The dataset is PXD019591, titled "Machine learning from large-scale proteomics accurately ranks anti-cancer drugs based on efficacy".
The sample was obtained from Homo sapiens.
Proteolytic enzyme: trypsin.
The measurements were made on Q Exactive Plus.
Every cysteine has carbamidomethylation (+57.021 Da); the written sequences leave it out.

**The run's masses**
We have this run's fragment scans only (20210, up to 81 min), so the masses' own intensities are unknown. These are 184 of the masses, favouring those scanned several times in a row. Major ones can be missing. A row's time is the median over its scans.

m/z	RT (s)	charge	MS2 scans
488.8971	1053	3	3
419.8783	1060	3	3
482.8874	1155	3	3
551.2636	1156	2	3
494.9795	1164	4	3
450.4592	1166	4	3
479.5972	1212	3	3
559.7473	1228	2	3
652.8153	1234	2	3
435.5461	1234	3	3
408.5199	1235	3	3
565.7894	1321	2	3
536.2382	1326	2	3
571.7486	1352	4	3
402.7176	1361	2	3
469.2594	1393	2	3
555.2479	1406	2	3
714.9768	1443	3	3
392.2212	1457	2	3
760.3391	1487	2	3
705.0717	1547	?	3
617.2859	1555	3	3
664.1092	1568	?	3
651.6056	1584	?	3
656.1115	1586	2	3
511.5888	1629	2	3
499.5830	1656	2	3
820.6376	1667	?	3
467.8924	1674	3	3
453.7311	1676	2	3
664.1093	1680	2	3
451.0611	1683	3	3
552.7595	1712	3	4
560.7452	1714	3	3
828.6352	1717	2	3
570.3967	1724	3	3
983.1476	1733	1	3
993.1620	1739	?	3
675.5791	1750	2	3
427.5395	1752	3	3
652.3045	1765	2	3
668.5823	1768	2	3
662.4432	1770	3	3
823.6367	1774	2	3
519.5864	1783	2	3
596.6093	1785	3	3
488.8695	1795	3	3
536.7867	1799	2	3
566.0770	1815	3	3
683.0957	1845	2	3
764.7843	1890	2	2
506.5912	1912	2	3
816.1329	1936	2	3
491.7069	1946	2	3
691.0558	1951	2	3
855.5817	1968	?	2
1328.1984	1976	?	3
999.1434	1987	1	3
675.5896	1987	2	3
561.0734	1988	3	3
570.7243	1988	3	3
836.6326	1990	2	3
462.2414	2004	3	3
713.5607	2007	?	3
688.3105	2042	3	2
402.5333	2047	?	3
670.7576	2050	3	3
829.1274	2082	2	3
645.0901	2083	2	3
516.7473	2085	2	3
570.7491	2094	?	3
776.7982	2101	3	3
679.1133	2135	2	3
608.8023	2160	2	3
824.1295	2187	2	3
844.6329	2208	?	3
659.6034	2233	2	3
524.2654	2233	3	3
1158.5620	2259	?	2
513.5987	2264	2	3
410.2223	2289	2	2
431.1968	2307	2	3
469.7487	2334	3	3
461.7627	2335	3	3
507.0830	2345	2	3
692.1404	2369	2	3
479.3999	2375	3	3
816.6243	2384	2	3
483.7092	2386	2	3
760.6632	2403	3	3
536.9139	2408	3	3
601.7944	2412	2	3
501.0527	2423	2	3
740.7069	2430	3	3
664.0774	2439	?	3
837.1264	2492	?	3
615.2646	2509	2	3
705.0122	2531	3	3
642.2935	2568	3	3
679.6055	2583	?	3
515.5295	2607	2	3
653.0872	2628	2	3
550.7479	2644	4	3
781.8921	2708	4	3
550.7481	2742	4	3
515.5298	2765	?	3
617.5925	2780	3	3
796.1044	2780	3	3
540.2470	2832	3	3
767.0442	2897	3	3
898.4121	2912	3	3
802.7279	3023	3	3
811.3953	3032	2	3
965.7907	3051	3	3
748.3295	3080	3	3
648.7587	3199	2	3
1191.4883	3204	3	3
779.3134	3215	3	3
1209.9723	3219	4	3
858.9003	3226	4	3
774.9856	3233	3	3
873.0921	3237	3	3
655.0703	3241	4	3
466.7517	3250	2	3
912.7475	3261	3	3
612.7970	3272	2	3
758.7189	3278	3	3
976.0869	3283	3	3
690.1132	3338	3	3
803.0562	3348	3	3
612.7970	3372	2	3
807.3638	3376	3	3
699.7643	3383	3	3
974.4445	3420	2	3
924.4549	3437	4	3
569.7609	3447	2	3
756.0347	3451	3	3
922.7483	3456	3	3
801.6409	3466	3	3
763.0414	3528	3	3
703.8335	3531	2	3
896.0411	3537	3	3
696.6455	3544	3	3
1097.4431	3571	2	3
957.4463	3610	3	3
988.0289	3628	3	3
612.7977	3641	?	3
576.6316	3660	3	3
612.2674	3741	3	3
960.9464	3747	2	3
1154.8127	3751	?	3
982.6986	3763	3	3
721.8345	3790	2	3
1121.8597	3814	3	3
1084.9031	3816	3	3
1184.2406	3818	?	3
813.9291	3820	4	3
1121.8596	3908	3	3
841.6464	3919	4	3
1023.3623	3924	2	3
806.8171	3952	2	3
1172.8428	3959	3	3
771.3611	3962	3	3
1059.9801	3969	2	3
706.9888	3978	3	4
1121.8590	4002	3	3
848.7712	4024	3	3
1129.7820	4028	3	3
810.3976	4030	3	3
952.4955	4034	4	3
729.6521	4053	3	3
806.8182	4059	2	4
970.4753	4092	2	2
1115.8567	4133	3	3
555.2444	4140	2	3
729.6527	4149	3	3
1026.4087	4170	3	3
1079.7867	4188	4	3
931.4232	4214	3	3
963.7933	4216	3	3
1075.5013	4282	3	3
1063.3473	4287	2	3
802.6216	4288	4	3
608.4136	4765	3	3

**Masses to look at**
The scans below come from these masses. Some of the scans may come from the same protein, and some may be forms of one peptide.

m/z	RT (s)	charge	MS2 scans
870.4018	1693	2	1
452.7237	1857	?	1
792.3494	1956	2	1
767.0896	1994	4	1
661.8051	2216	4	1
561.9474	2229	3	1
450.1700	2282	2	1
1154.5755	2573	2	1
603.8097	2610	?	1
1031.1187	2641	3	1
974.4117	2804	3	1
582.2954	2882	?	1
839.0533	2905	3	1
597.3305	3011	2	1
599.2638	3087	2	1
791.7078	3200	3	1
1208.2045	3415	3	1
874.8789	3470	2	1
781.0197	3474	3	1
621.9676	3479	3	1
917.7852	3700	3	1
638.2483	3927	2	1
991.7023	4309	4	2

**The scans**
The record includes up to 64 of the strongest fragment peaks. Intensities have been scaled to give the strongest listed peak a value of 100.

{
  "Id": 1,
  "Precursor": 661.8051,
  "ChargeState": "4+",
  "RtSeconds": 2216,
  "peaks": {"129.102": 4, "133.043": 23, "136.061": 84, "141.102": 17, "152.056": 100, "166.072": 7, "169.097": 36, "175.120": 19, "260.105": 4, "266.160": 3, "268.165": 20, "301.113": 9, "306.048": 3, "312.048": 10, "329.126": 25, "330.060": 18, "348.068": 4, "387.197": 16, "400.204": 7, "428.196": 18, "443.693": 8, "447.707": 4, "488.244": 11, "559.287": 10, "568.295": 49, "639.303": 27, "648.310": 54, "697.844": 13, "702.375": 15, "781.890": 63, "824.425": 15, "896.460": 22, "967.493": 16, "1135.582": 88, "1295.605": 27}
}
Putative IDs: {"HKS(ph)TSSTLCPAVCPAAGHTLTPDR": 0.25, "HKSTS(ph)STLCPAVCPAAGHTLTPDR": 0.20, "HKSTSS(ph)TLCPAVCPAAGHTLTPDR": 0.20, "HKST(ph)SSTLCPAVCPAAGHTLTPDR": 0.15, "none of these": 0.20}
These differ only in where the modification sits.
Source protein: Guanine nucleotide exchange factor for Rab-3A (RAB3IL1, Q8TBN0)
Interpreted peaks under the best match: 175.120 -> y1, 387.197 -> y3, 488.244 -> y4, 702.375 -> y6, 896.460 -> y8, 967.493 -> y9, 1135.582 -> y11, 568.295 -> y11²⁺, 1295.605 -> y12, 648.310 -> y12²⁺, 697.844 -> y13²⁺, 781.890 -> y15²⁺, 266.160 -> b2, 559.287 -> y11-H2O²⁺, 639.303 -> y12-H2O²⁺, 824.425 -> b8-H3PO4, 141.102 -> int. PA-CO, 169.097 -> int. PA, 260.105 -> int. VC, 268.165 -> int. PAV, 329.126 -> int. CPA, 428.196 -> int. CPAV, 133.043 -> immonium C(cam)

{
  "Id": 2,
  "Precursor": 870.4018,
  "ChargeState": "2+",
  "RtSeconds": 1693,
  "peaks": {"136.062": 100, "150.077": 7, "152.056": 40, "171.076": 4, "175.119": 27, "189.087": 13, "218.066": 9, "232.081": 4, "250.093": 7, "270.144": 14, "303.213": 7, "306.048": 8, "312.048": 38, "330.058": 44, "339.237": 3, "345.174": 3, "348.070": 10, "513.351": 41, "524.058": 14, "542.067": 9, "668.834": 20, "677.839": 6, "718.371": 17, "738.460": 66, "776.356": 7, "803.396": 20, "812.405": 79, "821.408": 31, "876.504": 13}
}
Putative IDs: {"STVGSSDNSS(ph)PQPLKR": 0.70, "STVGSS(ph)DNSSPQPLKR": 0.10, "none of these": 0.20}
These differ only in where the modification sits.
Source protein: Doublecortin domain-containing protein 2 (DCDC2, Q9UHG0), if the peptide is right
Interpreted peaks under the best match: 175.119 -> y1, 303.213 -> y2, 513.351 -> y4, 738.460 -> y6, 776.356 -> y14²⁺, 189.087 -> b2, 345.174 -> b4, 677.839 -> y13-H3PO4²⁺, 171.076 -> b2-H2O, 270.144 -> b3-H2O, 821.408 -> precursor-H3PO4²⁺, 339.237 -> int. PLK

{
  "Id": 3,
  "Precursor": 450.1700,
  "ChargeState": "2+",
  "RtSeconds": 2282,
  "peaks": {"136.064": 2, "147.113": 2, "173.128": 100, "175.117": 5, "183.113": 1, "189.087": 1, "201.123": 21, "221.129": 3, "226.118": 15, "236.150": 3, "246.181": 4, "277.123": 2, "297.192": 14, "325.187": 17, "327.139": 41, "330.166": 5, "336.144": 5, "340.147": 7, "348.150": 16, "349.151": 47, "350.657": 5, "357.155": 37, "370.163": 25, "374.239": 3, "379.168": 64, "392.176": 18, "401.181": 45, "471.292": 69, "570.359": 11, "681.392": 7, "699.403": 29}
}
Putative IDs: unidentified

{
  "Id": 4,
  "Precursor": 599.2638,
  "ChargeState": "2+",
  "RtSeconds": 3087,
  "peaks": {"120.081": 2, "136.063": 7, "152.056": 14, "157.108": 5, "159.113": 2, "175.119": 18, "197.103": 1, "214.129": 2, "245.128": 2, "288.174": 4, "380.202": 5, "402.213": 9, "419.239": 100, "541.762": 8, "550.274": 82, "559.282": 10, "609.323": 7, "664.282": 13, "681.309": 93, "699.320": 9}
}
Putative IDs: {"RGPS(ph)WDPFR": 0.99}
Source protein: Heat shock protein beta-1 (HSPB1, P04792)
Interpreted peaks: 175.119 -> y1, 419.239 -> y3, 214.129 -> b2, 157.108 -> y1-H2O, 402.213 -> y3-NH3, 197.103 -> b2-NH3, 380.202 -> b4-H3PO4, 681.309 -> b6-H3PO4, 550.274 -> precursor-H3PO4²⁺, 245.128 -> int. PF, 120.081 -> immonium F

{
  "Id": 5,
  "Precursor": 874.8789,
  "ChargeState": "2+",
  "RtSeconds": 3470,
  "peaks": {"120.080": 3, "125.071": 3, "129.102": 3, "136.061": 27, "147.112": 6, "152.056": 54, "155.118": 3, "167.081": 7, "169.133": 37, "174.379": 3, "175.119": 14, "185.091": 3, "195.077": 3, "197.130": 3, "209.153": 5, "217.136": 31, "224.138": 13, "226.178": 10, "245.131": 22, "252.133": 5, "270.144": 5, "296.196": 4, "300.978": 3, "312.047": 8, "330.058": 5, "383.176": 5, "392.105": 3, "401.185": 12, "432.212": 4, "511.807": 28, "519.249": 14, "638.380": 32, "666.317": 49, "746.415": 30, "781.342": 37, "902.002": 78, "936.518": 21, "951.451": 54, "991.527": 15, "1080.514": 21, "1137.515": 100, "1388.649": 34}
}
Putative IDs: {"IMS(ph)SIGEGIDFSQER": 0.55, "IMSS(ph)IGEGIDFSQER": 0.40}
These differ only in where the modification sits.
Source protein: Ankyrin repeat and SAM domain-containing protein 1A (ANKS1A, Q92625)
Interpreted peaks under the best match: 175.119 -> y1, 432.212 -> y3, 519.249 -> y4, 666.317 -> y5, 781.342 -> y6, 951.451 -> y8, 1137.515 -> y10, 245.131 -> b2, 401.185 -> b4-H3PO4, 217.136 -> a2, 120.080 -> immonium F

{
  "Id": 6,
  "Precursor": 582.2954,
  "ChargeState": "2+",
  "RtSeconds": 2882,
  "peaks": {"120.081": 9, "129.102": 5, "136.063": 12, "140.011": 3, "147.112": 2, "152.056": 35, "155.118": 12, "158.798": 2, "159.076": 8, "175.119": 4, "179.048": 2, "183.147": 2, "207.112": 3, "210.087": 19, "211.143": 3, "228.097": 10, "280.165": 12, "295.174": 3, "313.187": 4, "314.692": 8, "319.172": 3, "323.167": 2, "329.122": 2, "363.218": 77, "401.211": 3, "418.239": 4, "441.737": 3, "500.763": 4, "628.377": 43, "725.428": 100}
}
Putative IDs: {"ASS(ph)LPPIVGSR": 0.95}
Source protein: Doublecortin domain-containing protein 2 (DCDC2, Q9UHG0)
Interpreted peaks: 175.119 -> y1, 319.172 -> y3, 418.239 -> y4, 628.377 -> y6, 314.692 -> y6²⁺, 725.428 -> y7, 363.218 -> y7²⁺, 159.076 -> b2, 401.211 -> y4-NH3, 228.097 -> b3-H3PO4, 183.147 -> int. LP-CO, 211.143 -> int. LP

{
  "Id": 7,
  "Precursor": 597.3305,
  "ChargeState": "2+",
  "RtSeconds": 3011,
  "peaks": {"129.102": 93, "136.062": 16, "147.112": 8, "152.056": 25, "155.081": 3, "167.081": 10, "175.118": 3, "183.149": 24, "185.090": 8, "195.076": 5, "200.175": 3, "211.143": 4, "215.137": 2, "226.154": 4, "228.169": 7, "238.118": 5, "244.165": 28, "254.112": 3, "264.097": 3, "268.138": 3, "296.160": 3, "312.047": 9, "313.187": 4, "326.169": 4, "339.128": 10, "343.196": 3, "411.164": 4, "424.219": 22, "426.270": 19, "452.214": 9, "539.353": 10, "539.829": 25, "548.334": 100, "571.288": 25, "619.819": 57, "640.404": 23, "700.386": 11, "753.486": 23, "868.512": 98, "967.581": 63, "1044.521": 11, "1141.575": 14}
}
Putative IDs: {"KVDLTLLS(ph)PK": 0.99}
Source protein: a variant or close relative of Microtubule-associated protein 4 (MAP4, P27816)
Interpreted peaks: 147.112 -> y1, 244.165 -> y2, 411.164 -> y3, 228.169 -> b2, 343.196 -> b3, 129.102 -> y1-H2O, 226.154 -> y2-H2O, 313.187 -> y3-H3PO4, 426.270 -> y4-H3PO4, 539.353 -> y5-H3PO4, 640.404 -> y6-H3PO4, 753.486 -> y7-H3PO4, 868.512 -> y8-H3PO4, 967.581 -> y9-H3PO4, 211.143 -> b2-NH3, 326.169 -> b3-NH3, 200.175 -> a2, 548.334 -> precursor-H3PO4²⁺, 215.137 -> int. LT

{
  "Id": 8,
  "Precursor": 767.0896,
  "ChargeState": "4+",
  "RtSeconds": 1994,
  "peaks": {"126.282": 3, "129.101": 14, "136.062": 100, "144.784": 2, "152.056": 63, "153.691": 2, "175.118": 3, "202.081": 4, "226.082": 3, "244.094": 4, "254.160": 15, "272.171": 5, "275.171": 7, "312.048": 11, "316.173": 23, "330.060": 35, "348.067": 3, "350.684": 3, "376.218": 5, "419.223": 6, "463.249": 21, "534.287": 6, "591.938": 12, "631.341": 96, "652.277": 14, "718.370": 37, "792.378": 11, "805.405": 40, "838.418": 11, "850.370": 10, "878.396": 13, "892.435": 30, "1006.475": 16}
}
Putative IDs: {"RPT(ph)PTFHSSRTS(ph)LAGDTSNSSSPASTGAK": 0.10, "RPT(ph)PTFHS(ph)SRTSLAGDTSNSSSPASTGAK": 0.10, "RPT(ph)PTFHSS(ph)RTSLAGDTSNSSSPASTGAK": 0.10, "RPTPTFHSS(ph)RTS(ph)LAGDTSNSSSPASTGAK": 0.10, "none of these": 0.60}
These differ only in where the modification sits.
Source protein: Microtubule-actin cross-linking factor 1, isoforms 1/2/3/4/5 (MACF1, Q9UPN3), if the peptide is right
Interpreted peaks under the best match: 275.171 -> y3, 376.218 -> y4, 463.249 -> y5, 534.287 -> y6, 631.341 -> y7, 316.173 -> y7²⁺, 718.370 -> y8, 805.405 -> y9, 892.435 -> y10, 1006.475 -> y11, 254.160 -> b2, 850.370 -> b14²⁺, 129.101 -> y1-H2O, 350.684 -> y8-H2O²⁺, 202.081 -> int. SN, 244.094 -> int. AGD

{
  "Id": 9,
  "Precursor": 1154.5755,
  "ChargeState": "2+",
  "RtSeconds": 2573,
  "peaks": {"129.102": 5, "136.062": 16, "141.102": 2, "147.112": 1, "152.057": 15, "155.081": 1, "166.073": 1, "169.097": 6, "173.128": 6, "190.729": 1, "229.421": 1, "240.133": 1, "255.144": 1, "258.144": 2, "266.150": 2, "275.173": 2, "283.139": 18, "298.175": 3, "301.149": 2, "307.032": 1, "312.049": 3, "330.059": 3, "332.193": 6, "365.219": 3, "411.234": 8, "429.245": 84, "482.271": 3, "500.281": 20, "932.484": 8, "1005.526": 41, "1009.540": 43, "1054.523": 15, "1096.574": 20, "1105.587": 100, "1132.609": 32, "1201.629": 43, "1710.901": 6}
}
Putative IDs: {"SLPAPVAQRPDS(ph)PGGGLQAPGQK": 0.90}
Source protein: Intracellular hyaluronan-binding protein 4 (HABP4, Q5JVS0)
Interpreted peaks: 147.112 -> y1, 275.173 -> y2, 332.193 -> y3, 429.245 -> y4, 500.281 -> y5, 1009.540 -> y11, 1054.523 -> y21²⁺, 298.175 -> b3, 1132.609 -> b11, 129.102 -> y1-H2O, 258.144 -> y2-NH3, 411.234 -> y4-H2O, 1005.526 -> y21-H3PO4²⁺, 1201.629 -> b12-H3PO4, 1710.901 -> b18-H3PO4, 173.128 -> a2, 1105.587 -> precursor-H3PO4²⁺, 141.102 -> int. PA-CO, 155.081 -> int. PG, 169.097 -> int. PA, 266.150 -> int. PAP, 283.139 -> int. PGQ, 365.219 -> int. PAPV

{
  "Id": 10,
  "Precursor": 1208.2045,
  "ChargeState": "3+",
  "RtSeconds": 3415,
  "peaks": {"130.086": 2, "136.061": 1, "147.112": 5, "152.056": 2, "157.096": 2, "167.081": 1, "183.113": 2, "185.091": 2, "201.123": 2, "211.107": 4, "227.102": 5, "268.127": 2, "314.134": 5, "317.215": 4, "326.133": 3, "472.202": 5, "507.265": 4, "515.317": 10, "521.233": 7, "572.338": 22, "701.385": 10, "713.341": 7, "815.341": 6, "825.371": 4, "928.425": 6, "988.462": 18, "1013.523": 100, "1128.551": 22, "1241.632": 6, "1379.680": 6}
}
Putative IDs: {"EVDPSTGELQSLQM(ox)PESEGPS(ph)SLDPSQEGPTGLK": 0.40, "EVDPSTGELQSLQM(ox)PESEGPSS(ph)LDPSQEGPTGLK": 0.35, "EVDPSTGELQSLQM(ox)PES(ph)EGPSSLDPSQEGPTGLK": 0.05, "EVDPSTGELQS(ph)LQM(ox)PESEGPSSLDPSQEGPTGLK": 0.05}
These differ only in where the modification sits.
Source protein: Sequestosome-1 (SQSTM1, Q13501)
Interpreted peaks under the best match: 147.112 -> y1, 317.215 -> y3, 515.317 -> y5, 572.338 -> y6, 701.385 -> y7, 1013.523 -> y10, 507.265 -> y10²⁺, 1128.551 -> y11, 1241.632 -> y12, 825.371 -> y16²⁺, 815.341 -> b8, 928.425 -> b9, 130.086 -> y1-NH3, 211.107 -> b2-H2O, 326.133 -> b3-H2O, 201.123 -> a2, 157.096 -> int. PS-CO, 167.081 -> int. PS-H2O, 185.091 -> int. PS, 227.102 -> int. PE, 314.134 -> int. PES, 472.202 -> int. PSTGE

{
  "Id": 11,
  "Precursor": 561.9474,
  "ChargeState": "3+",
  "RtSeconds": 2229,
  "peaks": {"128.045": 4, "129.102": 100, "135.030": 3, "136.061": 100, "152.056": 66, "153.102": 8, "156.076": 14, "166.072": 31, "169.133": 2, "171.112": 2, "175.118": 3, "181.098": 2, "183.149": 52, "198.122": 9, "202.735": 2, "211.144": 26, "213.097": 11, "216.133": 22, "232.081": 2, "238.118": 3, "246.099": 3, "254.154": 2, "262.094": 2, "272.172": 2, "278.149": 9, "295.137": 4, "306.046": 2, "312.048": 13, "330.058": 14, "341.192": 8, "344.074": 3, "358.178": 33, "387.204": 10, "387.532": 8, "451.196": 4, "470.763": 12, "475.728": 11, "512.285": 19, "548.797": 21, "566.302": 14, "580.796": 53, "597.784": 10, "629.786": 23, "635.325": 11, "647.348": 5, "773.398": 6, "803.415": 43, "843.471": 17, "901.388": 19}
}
Putative IDs: {"SKPIPIM(ox)PAS(ph)PQKGH": 0.99}
Source protein: Dynamin-1-like protein (DNM1L, O00429)
Interpreted peaks: 156.076 -> y1, 213.097 -> y2, 341.192 -> y3, 566.302 -> y5, 901.388 -> y8, 451.196 -> y8²⁺, 629.786 -> y11²⁺, 216.133 -> b2, 635.325 -> y6-H3PO4, 803.415 -> y8-H3PO4, 475.728 -> y9-H3PO4²⁺, 580.796 -> y11-H3PO4²⁺, 597.784 -> y11-CH4SO²⁺, 198.122 -> b2-H2O, 358.178 -> int. PIM(ox)

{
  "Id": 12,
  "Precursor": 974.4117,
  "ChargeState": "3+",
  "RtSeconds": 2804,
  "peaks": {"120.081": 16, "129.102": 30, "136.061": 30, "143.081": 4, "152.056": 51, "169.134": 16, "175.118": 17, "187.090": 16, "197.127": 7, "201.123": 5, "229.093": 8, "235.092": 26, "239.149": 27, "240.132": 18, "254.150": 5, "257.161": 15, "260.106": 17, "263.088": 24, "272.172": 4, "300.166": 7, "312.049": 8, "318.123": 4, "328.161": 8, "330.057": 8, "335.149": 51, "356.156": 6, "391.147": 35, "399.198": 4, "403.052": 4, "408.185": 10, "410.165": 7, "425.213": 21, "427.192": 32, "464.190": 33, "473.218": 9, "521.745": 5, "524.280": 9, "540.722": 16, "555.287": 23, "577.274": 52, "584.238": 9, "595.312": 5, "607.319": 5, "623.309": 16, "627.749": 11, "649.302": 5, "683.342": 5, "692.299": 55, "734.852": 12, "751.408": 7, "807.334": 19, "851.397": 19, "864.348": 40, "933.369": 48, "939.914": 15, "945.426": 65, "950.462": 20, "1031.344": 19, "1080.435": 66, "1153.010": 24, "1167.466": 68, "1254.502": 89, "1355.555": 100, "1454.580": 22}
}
Putative IDs: {"MMQKPGSNAPVGGNVTSSFS(ph)GDDLECR": 0.99}
Source protein: Cancer/testis antigen family 45 member A1 (CT45A1, Q5HYN5) (or a close relative)
Interpreted peaks: 175.118 -> y1, 335.149 -> y2, 464.190 -> y3, 577.274 -> y4, 692.299 -> y5, 807.334 -> y6, 864.348 -> y7, 1031.344 -> y8, 263.088 -> b2, 391.147 -> b3, 945.426 -> b9, 473.218 -> b9²⁺, 521.745 -> b10²⁺, 734.852 -> b15²⁺, 318.123 -> y2-NH3, 933.369 -> y8-H3PO4, 1080.435 -> y9-H3PO4, 540.722 -> y9-H3PO4²⁺, 1167.466 -> y10-H3PO4, 584.238 -> y10-H3PO4²⁺, 1254.502 -> y11-H3PO4, 627.749 -> y11-H3PO4²⁺, 1355.555 -> y12-H3PO4, 939.914 -> y18-H3PO4²⁺, 1153.010 -> y23-H3PO4²⁺, 328.161 -> b6-H2O²⁺, 235.092 -> a2, 169.134 -> int. PV-CO, 197.127 -> int. PV, 201.123 -> int. VT, 229.093 -> int. GGN, 254.150 -> int. PVG, 257.161 -> int. QK, 260.106 -> int. MQ, 356.156 -> int. PGSN, 425.213 -> int. PVGGN, 427.192 -> int. PGSNA, 524.280 -> int. PVGGNV, 120.081 -> immonium F

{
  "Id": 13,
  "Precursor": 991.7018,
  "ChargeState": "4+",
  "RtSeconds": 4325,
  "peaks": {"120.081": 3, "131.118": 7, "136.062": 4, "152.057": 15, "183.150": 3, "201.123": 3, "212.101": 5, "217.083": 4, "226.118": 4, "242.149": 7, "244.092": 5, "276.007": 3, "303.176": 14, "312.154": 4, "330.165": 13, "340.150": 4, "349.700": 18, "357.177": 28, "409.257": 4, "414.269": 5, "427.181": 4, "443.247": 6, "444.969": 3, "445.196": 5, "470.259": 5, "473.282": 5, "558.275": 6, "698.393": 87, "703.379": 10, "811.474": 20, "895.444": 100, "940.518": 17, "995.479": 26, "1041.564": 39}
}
Putative IDs: {"LQDIS(ph)ELLATGAGLS(ph)ESEAEPDGDHNITELPQAVAGR": 0.20, "LQDISELLATGAGLS(ph)ES(ph)EAEPDGDHNITELPQAVAGR": 0.15, "LQDISELLAT(ph)GAGLS(ph)ESEAEPDGDHNITELPQAVAGR": 0.15, "LQDIS(ph)ELLATGAGLSES(ph)EAEPDGDHNITELPQAVAGR": 0.15, "none of these": 0.35}
These differ only in where the modification sits.
Source protein: Suppressor of SWI4 1 homolog (PPAN, Q9NQ55), if the peptide is right
Interpreted peaks under the best match: 303.176 -> y3, 473.282 -> y5, 698.393 -> y7, 349.700 -> y7²⁺, 811.474 -> y8, 940.518 -> y9, 1041.564 -> y10, 703.379 -> y13²⁺, 895.444 -> y17²⁺, 995.479 -> y19²⁺, 242.149 -> b2, 357.177 -> b3, 470.259 -> b4, 340.150 -> b3-NH3, 217.083 -> int. ES, 226.118 -> int. PQ, 244.092 -> int. QD, 427.181 -> int. EAEP

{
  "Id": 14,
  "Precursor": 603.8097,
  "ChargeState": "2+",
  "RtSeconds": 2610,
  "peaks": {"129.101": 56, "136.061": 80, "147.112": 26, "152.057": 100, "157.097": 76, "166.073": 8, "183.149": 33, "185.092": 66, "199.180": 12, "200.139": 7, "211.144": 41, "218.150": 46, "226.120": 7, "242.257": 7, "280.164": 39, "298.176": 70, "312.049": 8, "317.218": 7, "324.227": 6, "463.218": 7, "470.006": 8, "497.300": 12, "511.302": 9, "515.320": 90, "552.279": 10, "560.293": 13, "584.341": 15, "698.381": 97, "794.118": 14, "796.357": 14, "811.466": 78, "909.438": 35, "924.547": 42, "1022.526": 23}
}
Putative IDs: {"SPLLNS(ph)PTVAK": 0.98}
Source protein: Homeobox protein Hox-A3 (HOXA3, O43365)
Interpreted peaks: 147.112 -> y1, 218.150 -> y2, 317.218 -> y3, 515.320 -> y5, 796.357 -> y7, 909.438 -> y8, 1022.526 -> y9, 560.293 -> y10²⁺, 185.092 -> b2, 298.176 -> b3, 129.101 -> y1-H2O, 200.139 -> y2-H2O, 584.341 -> y6-H3PO4, 698.381 -> y7-H3PO4, 811.466 -> y8-H3PO4, 924.547 -> y9-H3PO4, 511.302 -> y10-H3PO4²⁺, 280.164 -> b3-H2O, 157.097 -> a2, 183.149 -> int. PL-CO, 211.144 -> int. PL, 324.227 -> int. PLL

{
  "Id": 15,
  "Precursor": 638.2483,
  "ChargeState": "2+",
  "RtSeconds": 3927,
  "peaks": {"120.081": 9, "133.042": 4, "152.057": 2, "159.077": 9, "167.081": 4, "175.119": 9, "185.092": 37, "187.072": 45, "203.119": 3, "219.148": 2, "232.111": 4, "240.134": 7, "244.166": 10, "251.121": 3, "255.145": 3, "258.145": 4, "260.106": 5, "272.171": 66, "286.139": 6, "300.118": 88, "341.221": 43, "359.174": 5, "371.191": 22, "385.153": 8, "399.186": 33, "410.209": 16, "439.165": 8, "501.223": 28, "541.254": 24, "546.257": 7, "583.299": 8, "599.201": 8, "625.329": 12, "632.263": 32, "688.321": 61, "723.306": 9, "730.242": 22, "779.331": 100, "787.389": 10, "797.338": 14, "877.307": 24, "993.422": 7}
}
Putative IDs: {"(ac)-AADVFMCS(ph)PR": 0.99}
Source protein: MLX-interacting protein (MLXIP, Q9HAP2)
Interpreted peaks: 175.119 -> y1, 272.171 -> y2, 439.165 -> y3, 599.201 -> y4, 730.242 -> y5, 877.307 -> y6, 185.092 -> b2, 300.118 -> b3, 399.186 -> b4, 546.257 -> b5, 255.145 -> y2-NH3, 501.223 -> y4-H3PO4, 632.263 -> y5-H3PO4, 779.331 -> y6-H3PO4, 993.422 -> y8-H3PO4, 167.081 -> b2-H2O, 371.191 -> a4, 159.077 -> int. AD-CO, 187.072 -> int. AD, 286.139 -> int. ADV, 120.081 -> immonium F, 133.042 -> immonium C(cam)

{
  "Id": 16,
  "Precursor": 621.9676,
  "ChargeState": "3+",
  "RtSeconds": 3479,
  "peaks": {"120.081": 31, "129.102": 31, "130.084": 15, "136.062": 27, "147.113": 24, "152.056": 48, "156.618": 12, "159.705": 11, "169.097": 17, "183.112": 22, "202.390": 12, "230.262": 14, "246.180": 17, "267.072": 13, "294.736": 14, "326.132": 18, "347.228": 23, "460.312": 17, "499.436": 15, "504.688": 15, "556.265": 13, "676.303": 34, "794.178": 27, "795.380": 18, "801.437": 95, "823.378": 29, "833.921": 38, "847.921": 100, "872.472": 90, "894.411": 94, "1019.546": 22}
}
Putative IDs: {"VS(ph)LDVNHFAPDELTVK": 0.99}
Source protein: Heat shock protein beta-1 (HSPB1, P04792)
Interpreted peaks: 147.113 -> y1, 246.180 -> y2, 347.228 -> y3, 460.312 -> y4, 801.437 -> y7, 872.472 -> y8, 1019.546 -> y9, 267.072 -> b2, 129.102 -> y1-H2O, 130.084 -> y1-NH3, 833.921 -> y15-H3PO4²⁺, 169.097 -> b2-H3PO4, 556.265 -> int. PDELT, 120.081 -> immonium F

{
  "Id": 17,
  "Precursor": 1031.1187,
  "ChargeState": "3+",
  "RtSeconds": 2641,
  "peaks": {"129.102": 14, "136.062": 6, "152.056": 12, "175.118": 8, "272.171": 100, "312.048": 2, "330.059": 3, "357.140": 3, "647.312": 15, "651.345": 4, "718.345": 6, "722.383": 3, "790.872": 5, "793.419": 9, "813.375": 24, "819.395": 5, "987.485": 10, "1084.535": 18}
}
Putative IDs: {"AAKPGPAEAPS(ph)PTASPSGDAS(ph)PPATAPYDPR": 0.30, "AAKPGPAEAPSPTAS(ph)PSGDAS(ph)PPATAPYDPR": 0.25, "AAKPGPAEAPS(ph)PTAS(ph)PSGDASPPATAPYDPR": 0.10, "AAKPGPAEAPS(ph)PTASPS(ph)GDASPPATAPYDPR": 0.05, "none of these": 0.30}
These differ only in where the modification sits.
Source protein: Zinc finger CCCH domain-containing protein 4 (ZC3H4, Q9UPT8), if the peptide is right
Interpreted peaks under the best match: 175.118 -> y1, 272.171 -> y2, 647.312 -> y5, 718.345 -> y6, 819.395 -> y7, 987.485 -> y9, 1084.535 -> y10, 722.383 -> b8, 793.419 -> b9, 790.872 -> y16-H3PO4²⁺, 357.140 -> int. PSGD

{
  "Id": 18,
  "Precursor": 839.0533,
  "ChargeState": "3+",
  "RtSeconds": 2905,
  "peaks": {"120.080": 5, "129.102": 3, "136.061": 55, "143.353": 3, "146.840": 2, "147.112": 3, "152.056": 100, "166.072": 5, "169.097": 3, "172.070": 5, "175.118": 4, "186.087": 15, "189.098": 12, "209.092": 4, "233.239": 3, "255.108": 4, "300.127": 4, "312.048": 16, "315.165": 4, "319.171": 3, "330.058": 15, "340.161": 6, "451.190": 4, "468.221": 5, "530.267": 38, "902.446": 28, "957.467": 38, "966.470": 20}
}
Putative IDs: {"GGGQSVQFTDIETLKQES(ph)PNGSR": 0.85, "none of these": 0.15}
Source protein: Kinesin-like protein KIF23 (KIF23, Q02241)
Interpreted peaks: 175.118 -> y1, 319.171 -> y3, 530.267 -> y5, 172.070 -> b3, 300.127 -> b4, 902.446 -> y16-H3PO4²⁺, 966.470 -> y17-H3PO4²⁺, 468.221 -> b6-H2O, 315.165 -> int. QSV, 120.080 -> immonium F

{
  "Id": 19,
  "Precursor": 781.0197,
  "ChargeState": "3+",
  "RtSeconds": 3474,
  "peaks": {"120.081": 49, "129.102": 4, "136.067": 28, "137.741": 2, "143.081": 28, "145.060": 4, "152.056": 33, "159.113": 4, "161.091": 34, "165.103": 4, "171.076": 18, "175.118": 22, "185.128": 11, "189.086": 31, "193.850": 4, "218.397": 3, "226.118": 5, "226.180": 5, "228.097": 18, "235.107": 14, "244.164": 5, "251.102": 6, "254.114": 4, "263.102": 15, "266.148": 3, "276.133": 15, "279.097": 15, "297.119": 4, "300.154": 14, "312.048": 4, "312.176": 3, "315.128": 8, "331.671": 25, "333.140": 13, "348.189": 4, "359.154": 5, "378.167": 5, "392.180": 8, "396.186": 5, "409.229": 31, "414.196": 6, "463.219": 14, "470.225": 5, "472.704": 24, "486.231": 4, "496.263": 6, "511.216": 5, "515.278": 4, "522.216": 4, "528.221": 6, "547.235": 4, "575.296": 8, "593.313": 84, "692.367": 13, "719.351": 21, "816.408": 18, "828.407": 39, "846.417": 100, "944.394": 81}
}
Putative IDs: {"STGSVDYLALDFQPSS(ph)PSPHR": 0.95}
Source protein: GRB2-associated-binding protein 2 (GAB2, Q9UQC2)
Interpreted peaks: 175.118 -> y1, 312.176 -> y2, 409.229 -> y3, 496.263 -> y4, 593.313 -> y5, 944.394 -> y8, 472.704 -> y8²⁺, 189.086 -> b2, 333.140 -> b4, 547.235 -> b6, 575.296 -> y5-H2O, 331.671 -> y6-H3PO4²⁺, 846.417 -> y8-H3PO4, 528.221 -> y9-NH3²⁺, 171.076 -> b2-H2O, 228.097 -> b3-H2O, 315.128 -> b4-H2O, 414.196 -> b5-H2O, 161.091 -> a2, 145.060 -> int. GS, 185.128 -> int. LA, 226.118 -> int. QP, 235.107 -> int. DF-CO, 251.102 -> int. DY-CO, 263.102 -> int. DF, 276.133 -> int. FQ, 279.097 -> int. DY, 300.154 -> int. ALD, 348.189 -> int. YLA, 359.154 -> int. GSVD, 378.167 -> int. VDY, 392.180 -> int. DYL, 463.219 -> int. DYLA, 120.081 -> immonium F

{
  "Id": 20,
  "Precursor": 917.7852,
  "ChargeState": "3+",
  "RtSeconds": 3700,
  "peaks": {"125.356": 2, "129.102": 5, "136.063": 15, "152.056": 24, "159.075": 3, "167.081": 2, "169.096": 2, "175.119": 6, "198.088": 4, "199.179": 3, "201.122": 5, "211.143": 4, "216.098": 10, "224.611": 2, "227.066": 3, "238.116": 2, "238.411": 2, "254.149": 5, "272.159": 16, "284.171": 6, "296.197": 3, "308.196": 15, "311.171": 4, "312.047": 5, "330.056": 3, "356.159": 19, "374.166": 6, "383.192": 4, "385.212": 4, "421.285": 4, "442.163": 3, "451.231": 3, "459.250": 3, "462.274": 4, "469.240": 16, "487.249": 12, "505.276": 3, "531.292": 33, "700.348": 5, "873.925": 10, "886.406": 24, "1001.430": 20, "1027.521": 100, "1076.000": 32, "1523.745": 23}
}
Putative IDs: {"ISQSALPPLPGS(ph)PAIQIN(deam)GEWETHK": 0.90}
Source protein: Rho GTPase-activating protein 12 (ARHGAP12, Q8IWW6)
Interpreted peaks: 284.171 -> y2, 886.406 -> y7, 1001.430 -> y8, 1523.745 -> y13, 201.122 -> b2, 487.249 -> b5, 129.102 -> y1-H2O, 873.925 -> y16-H3PO4²⁺, 1027.521 -> y19-H3PO4²⁺, 311.171 -> b3-H2O, 469.240 -> b5-H2O, 159.075 -> int. SA, 169.096 -> int. PA, 198.088 -> int. SQ-H2O, 211.143 -> int. LP, 216.098 -> int. SQ, 254.149 -> int. SAL-H2O, 272.159 -> int. SAL, 308.196 -> int. LPP, 374.166 -> int. SQSA, 462.274 -> int. PPLPG

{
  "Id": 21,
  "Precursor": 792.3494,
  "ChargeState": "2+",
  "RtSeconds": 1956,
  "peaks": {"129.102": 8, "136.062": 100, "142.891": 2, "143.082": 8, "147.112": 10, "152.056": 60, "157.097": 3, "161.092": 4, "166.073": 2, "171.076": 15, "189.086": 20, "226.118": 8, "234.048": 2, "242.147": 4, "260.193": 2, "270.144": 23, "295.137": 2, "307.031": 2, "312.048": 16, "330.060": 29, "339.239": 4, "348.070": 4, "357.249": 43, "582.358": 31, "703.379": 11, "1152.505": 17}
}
Putative IDs: {"STVGSSDNSS(ph)PQPLK": 0.65, "STVGSSDNS(ph)SPQPLK": 0.15, "STVGSS(ph)DNSSPQPLK": 0.10}
These differ only in where the modification sits.
Source protein: Doublecortin domain-containing protein 2 (DCDC2, Q9UHG0)
Interpreted peaks under the best match: 147.112 -> y1, 260.193 -> y2, 357.249 -> y3, 582.358 -> y5, 189.086 -> b2, 129.102 -> y1-H2O, 339.239 -> y3-H2O, 171.076 -> b2-H2O, 270.144 -> b3-H2O, 161.092 -> a2

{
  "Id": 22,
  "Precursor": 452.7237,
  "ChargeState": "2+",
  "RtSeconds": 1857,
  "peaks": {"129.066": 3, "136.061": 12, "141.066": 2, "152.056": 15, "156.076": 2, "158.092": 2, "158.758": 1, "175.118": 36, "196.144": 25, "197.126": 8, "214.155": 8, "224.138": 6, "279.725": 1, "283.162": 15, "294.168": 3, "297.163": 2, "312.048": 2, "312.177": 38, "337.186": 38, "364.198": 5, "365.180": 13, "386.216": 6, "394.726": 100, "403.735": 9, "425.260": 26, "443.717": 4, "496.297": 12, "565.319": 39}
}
Putative IDs: {"QLS(ph)ALHR": 0.99}
Source protein: Large ribosomal subunit protein eL15 (RPL15, P61313)
Interpreted peaks: 175.118 -> y1, 312.177 -> y2, 425.260 -> y3, 496.297 -> y4, 158.092 -> y1-NH3, 294.168 -> y2-H2O, 565.319 -> y5-H3PO4, 283.162 -> y5-H3PO4²⁺, 224.138 -> b2-H2O, 214.155 -> a2, 403.735 -> precursor-H3PO4²⁺, 443.717 -> precursor-H2O²⁺

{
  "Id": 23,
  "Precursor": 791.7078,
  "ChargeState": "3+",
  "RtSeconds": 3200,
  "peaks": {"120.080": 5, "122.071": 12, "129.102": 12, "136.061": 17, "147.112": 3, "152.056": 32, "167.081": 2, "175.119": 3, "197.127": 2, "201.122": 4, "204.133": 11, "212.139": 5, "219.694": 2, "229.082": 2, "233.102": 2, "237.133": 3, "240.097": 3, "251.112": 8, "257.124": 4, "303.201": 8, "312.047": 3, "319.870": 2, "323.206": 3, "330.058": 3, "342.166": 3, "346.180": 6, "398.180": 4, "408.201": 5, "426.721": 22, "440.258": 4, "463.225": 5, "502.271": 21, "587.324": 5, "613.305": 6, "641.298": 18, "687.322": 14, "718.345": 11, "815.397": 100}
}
Putative IDs: {"(ac)-ADLDS(ph)PPKLSGVQQPSEGVGGGR": 0.50, "(ac)-ADLDSPPKLS(ph)GVQQPSEGVGGGR": 0.40}
These differ only in where the modification sits.
Source protein: Conserved oligomeric Golgi complex subunit 4 (COG4, Q9H9E3)
Interpreted peaks under the best match: 175.119 -> y1, 346.180 -> y4, 502.271 -> y6, 718.345 -> y8, 815.397 -> y9, 408.201 -> y9²⁺, 229.082 -> b2, 342.166 -> b3, 613.305 -> y7-H2O, 463.225 -> y10-H2O²⁺, 201.122 -> int. LS, 257.124 -> int. QQ, 323.206 -> int. PPK

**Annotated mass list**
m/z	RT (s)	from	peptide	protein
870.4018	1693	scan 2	STVGSSDNSS(ph)PQPLKR (uncertain)	DCDC2, if the peptide is right
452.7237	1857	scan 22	QLS(ph)ALHR	RPL15
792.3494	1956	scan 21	STVGSSDNSS(ph)PQPLK (site uncertain)	DCDC2
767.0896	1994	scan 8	RPT(ph)PTFHSSRTS(ph)LAGDTSNSSSPASTGAK (only a guess)	MACF1, if the peptide is right
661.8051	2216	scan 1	HKS(ph)TSSTLCPAVCPAAGHTLTPDR (site uncertain)	RAB3IL1
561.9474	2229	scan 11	SKPIPIM(ox)PAS(ph)PQKGH	DNM1L
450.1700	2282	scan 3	unknown	-
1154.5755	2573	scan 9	SLPAPVAQRPDS(ph)PGGGLQAPGQK	HABP4
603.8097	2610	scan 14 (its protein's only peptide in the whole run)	SPLLNS(ph)PTVAK	HOXA3 (rests on one peptide)
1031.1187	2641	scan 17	AAKPGPAEAPS(ph)PTASPSGDAS(ph)PPATAPYDPR (only a guess)	ZC3H4, if the peptide is right
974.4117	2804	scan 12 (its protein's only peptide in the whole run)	MMQKPGSNAPVGGNVTSSFS(ph)GDDLECR	CT45A1 (or a close relative) (rests on one peptide)
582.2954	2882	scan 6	ASS(ph)LPPIVGSR	DCDC2
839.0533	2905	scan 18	GGGQSVQFTDIETLKQES(ph)PNGSR	KIF23
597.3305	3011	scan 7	KVDLTLLS(ph)PK	a variant or close relative of MAP4
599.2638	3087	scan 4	RGPS(ph)WDPFR	HSPB1
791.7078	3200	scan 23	(ac)-ADLDS(ph)PPKLSGVQQPSEGVGGGR (site uncertain)	COG4
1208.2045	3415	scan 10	EVDPSTGELQSLQM(ox)PESEGPS(ph)SLDPSQEGPTGLK (site uncertain)	SQSTM1
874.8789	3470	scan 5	IMS(ph)SIGEGIDFSQER (site uncertain)	ANKS1A
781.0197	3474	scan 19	STGSVDYLALDFQPSS(ph)PSPHR	GAB2
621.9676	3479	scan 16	VS(ph)LDVNHFAPDELTVK	HSPB1
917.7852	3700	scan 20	ISQSALPPLPGS(ph)PAIQIN(deam)GEWETHK	ARHGAP12
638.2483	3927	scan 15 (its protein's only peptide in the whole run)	(ac)-AADVFMCS(ph)PR	MLXIP (rests on one peptide)
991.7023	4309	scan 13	LQDIS(ph)ELLATGAGLS(ph)ESEAEPDGDHNITELPQAVAGR (only a guess)	PPAN, if the peptide is right

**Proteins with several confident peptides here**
- Scans 4 and 16: 2 peptides of Heat shock protein beta-1 (HSPB1, P04792). These scans cover residues 12-20 and 97-112 of its 205 residues.
- Scans 6 and 21: 2 peptides of Doublecortin domain-containing protein 2 (DCDC2, Q9UHG0). These scans cover residues 238-248 and 261-275 of its 476 residues. Scan 2 may belong here too.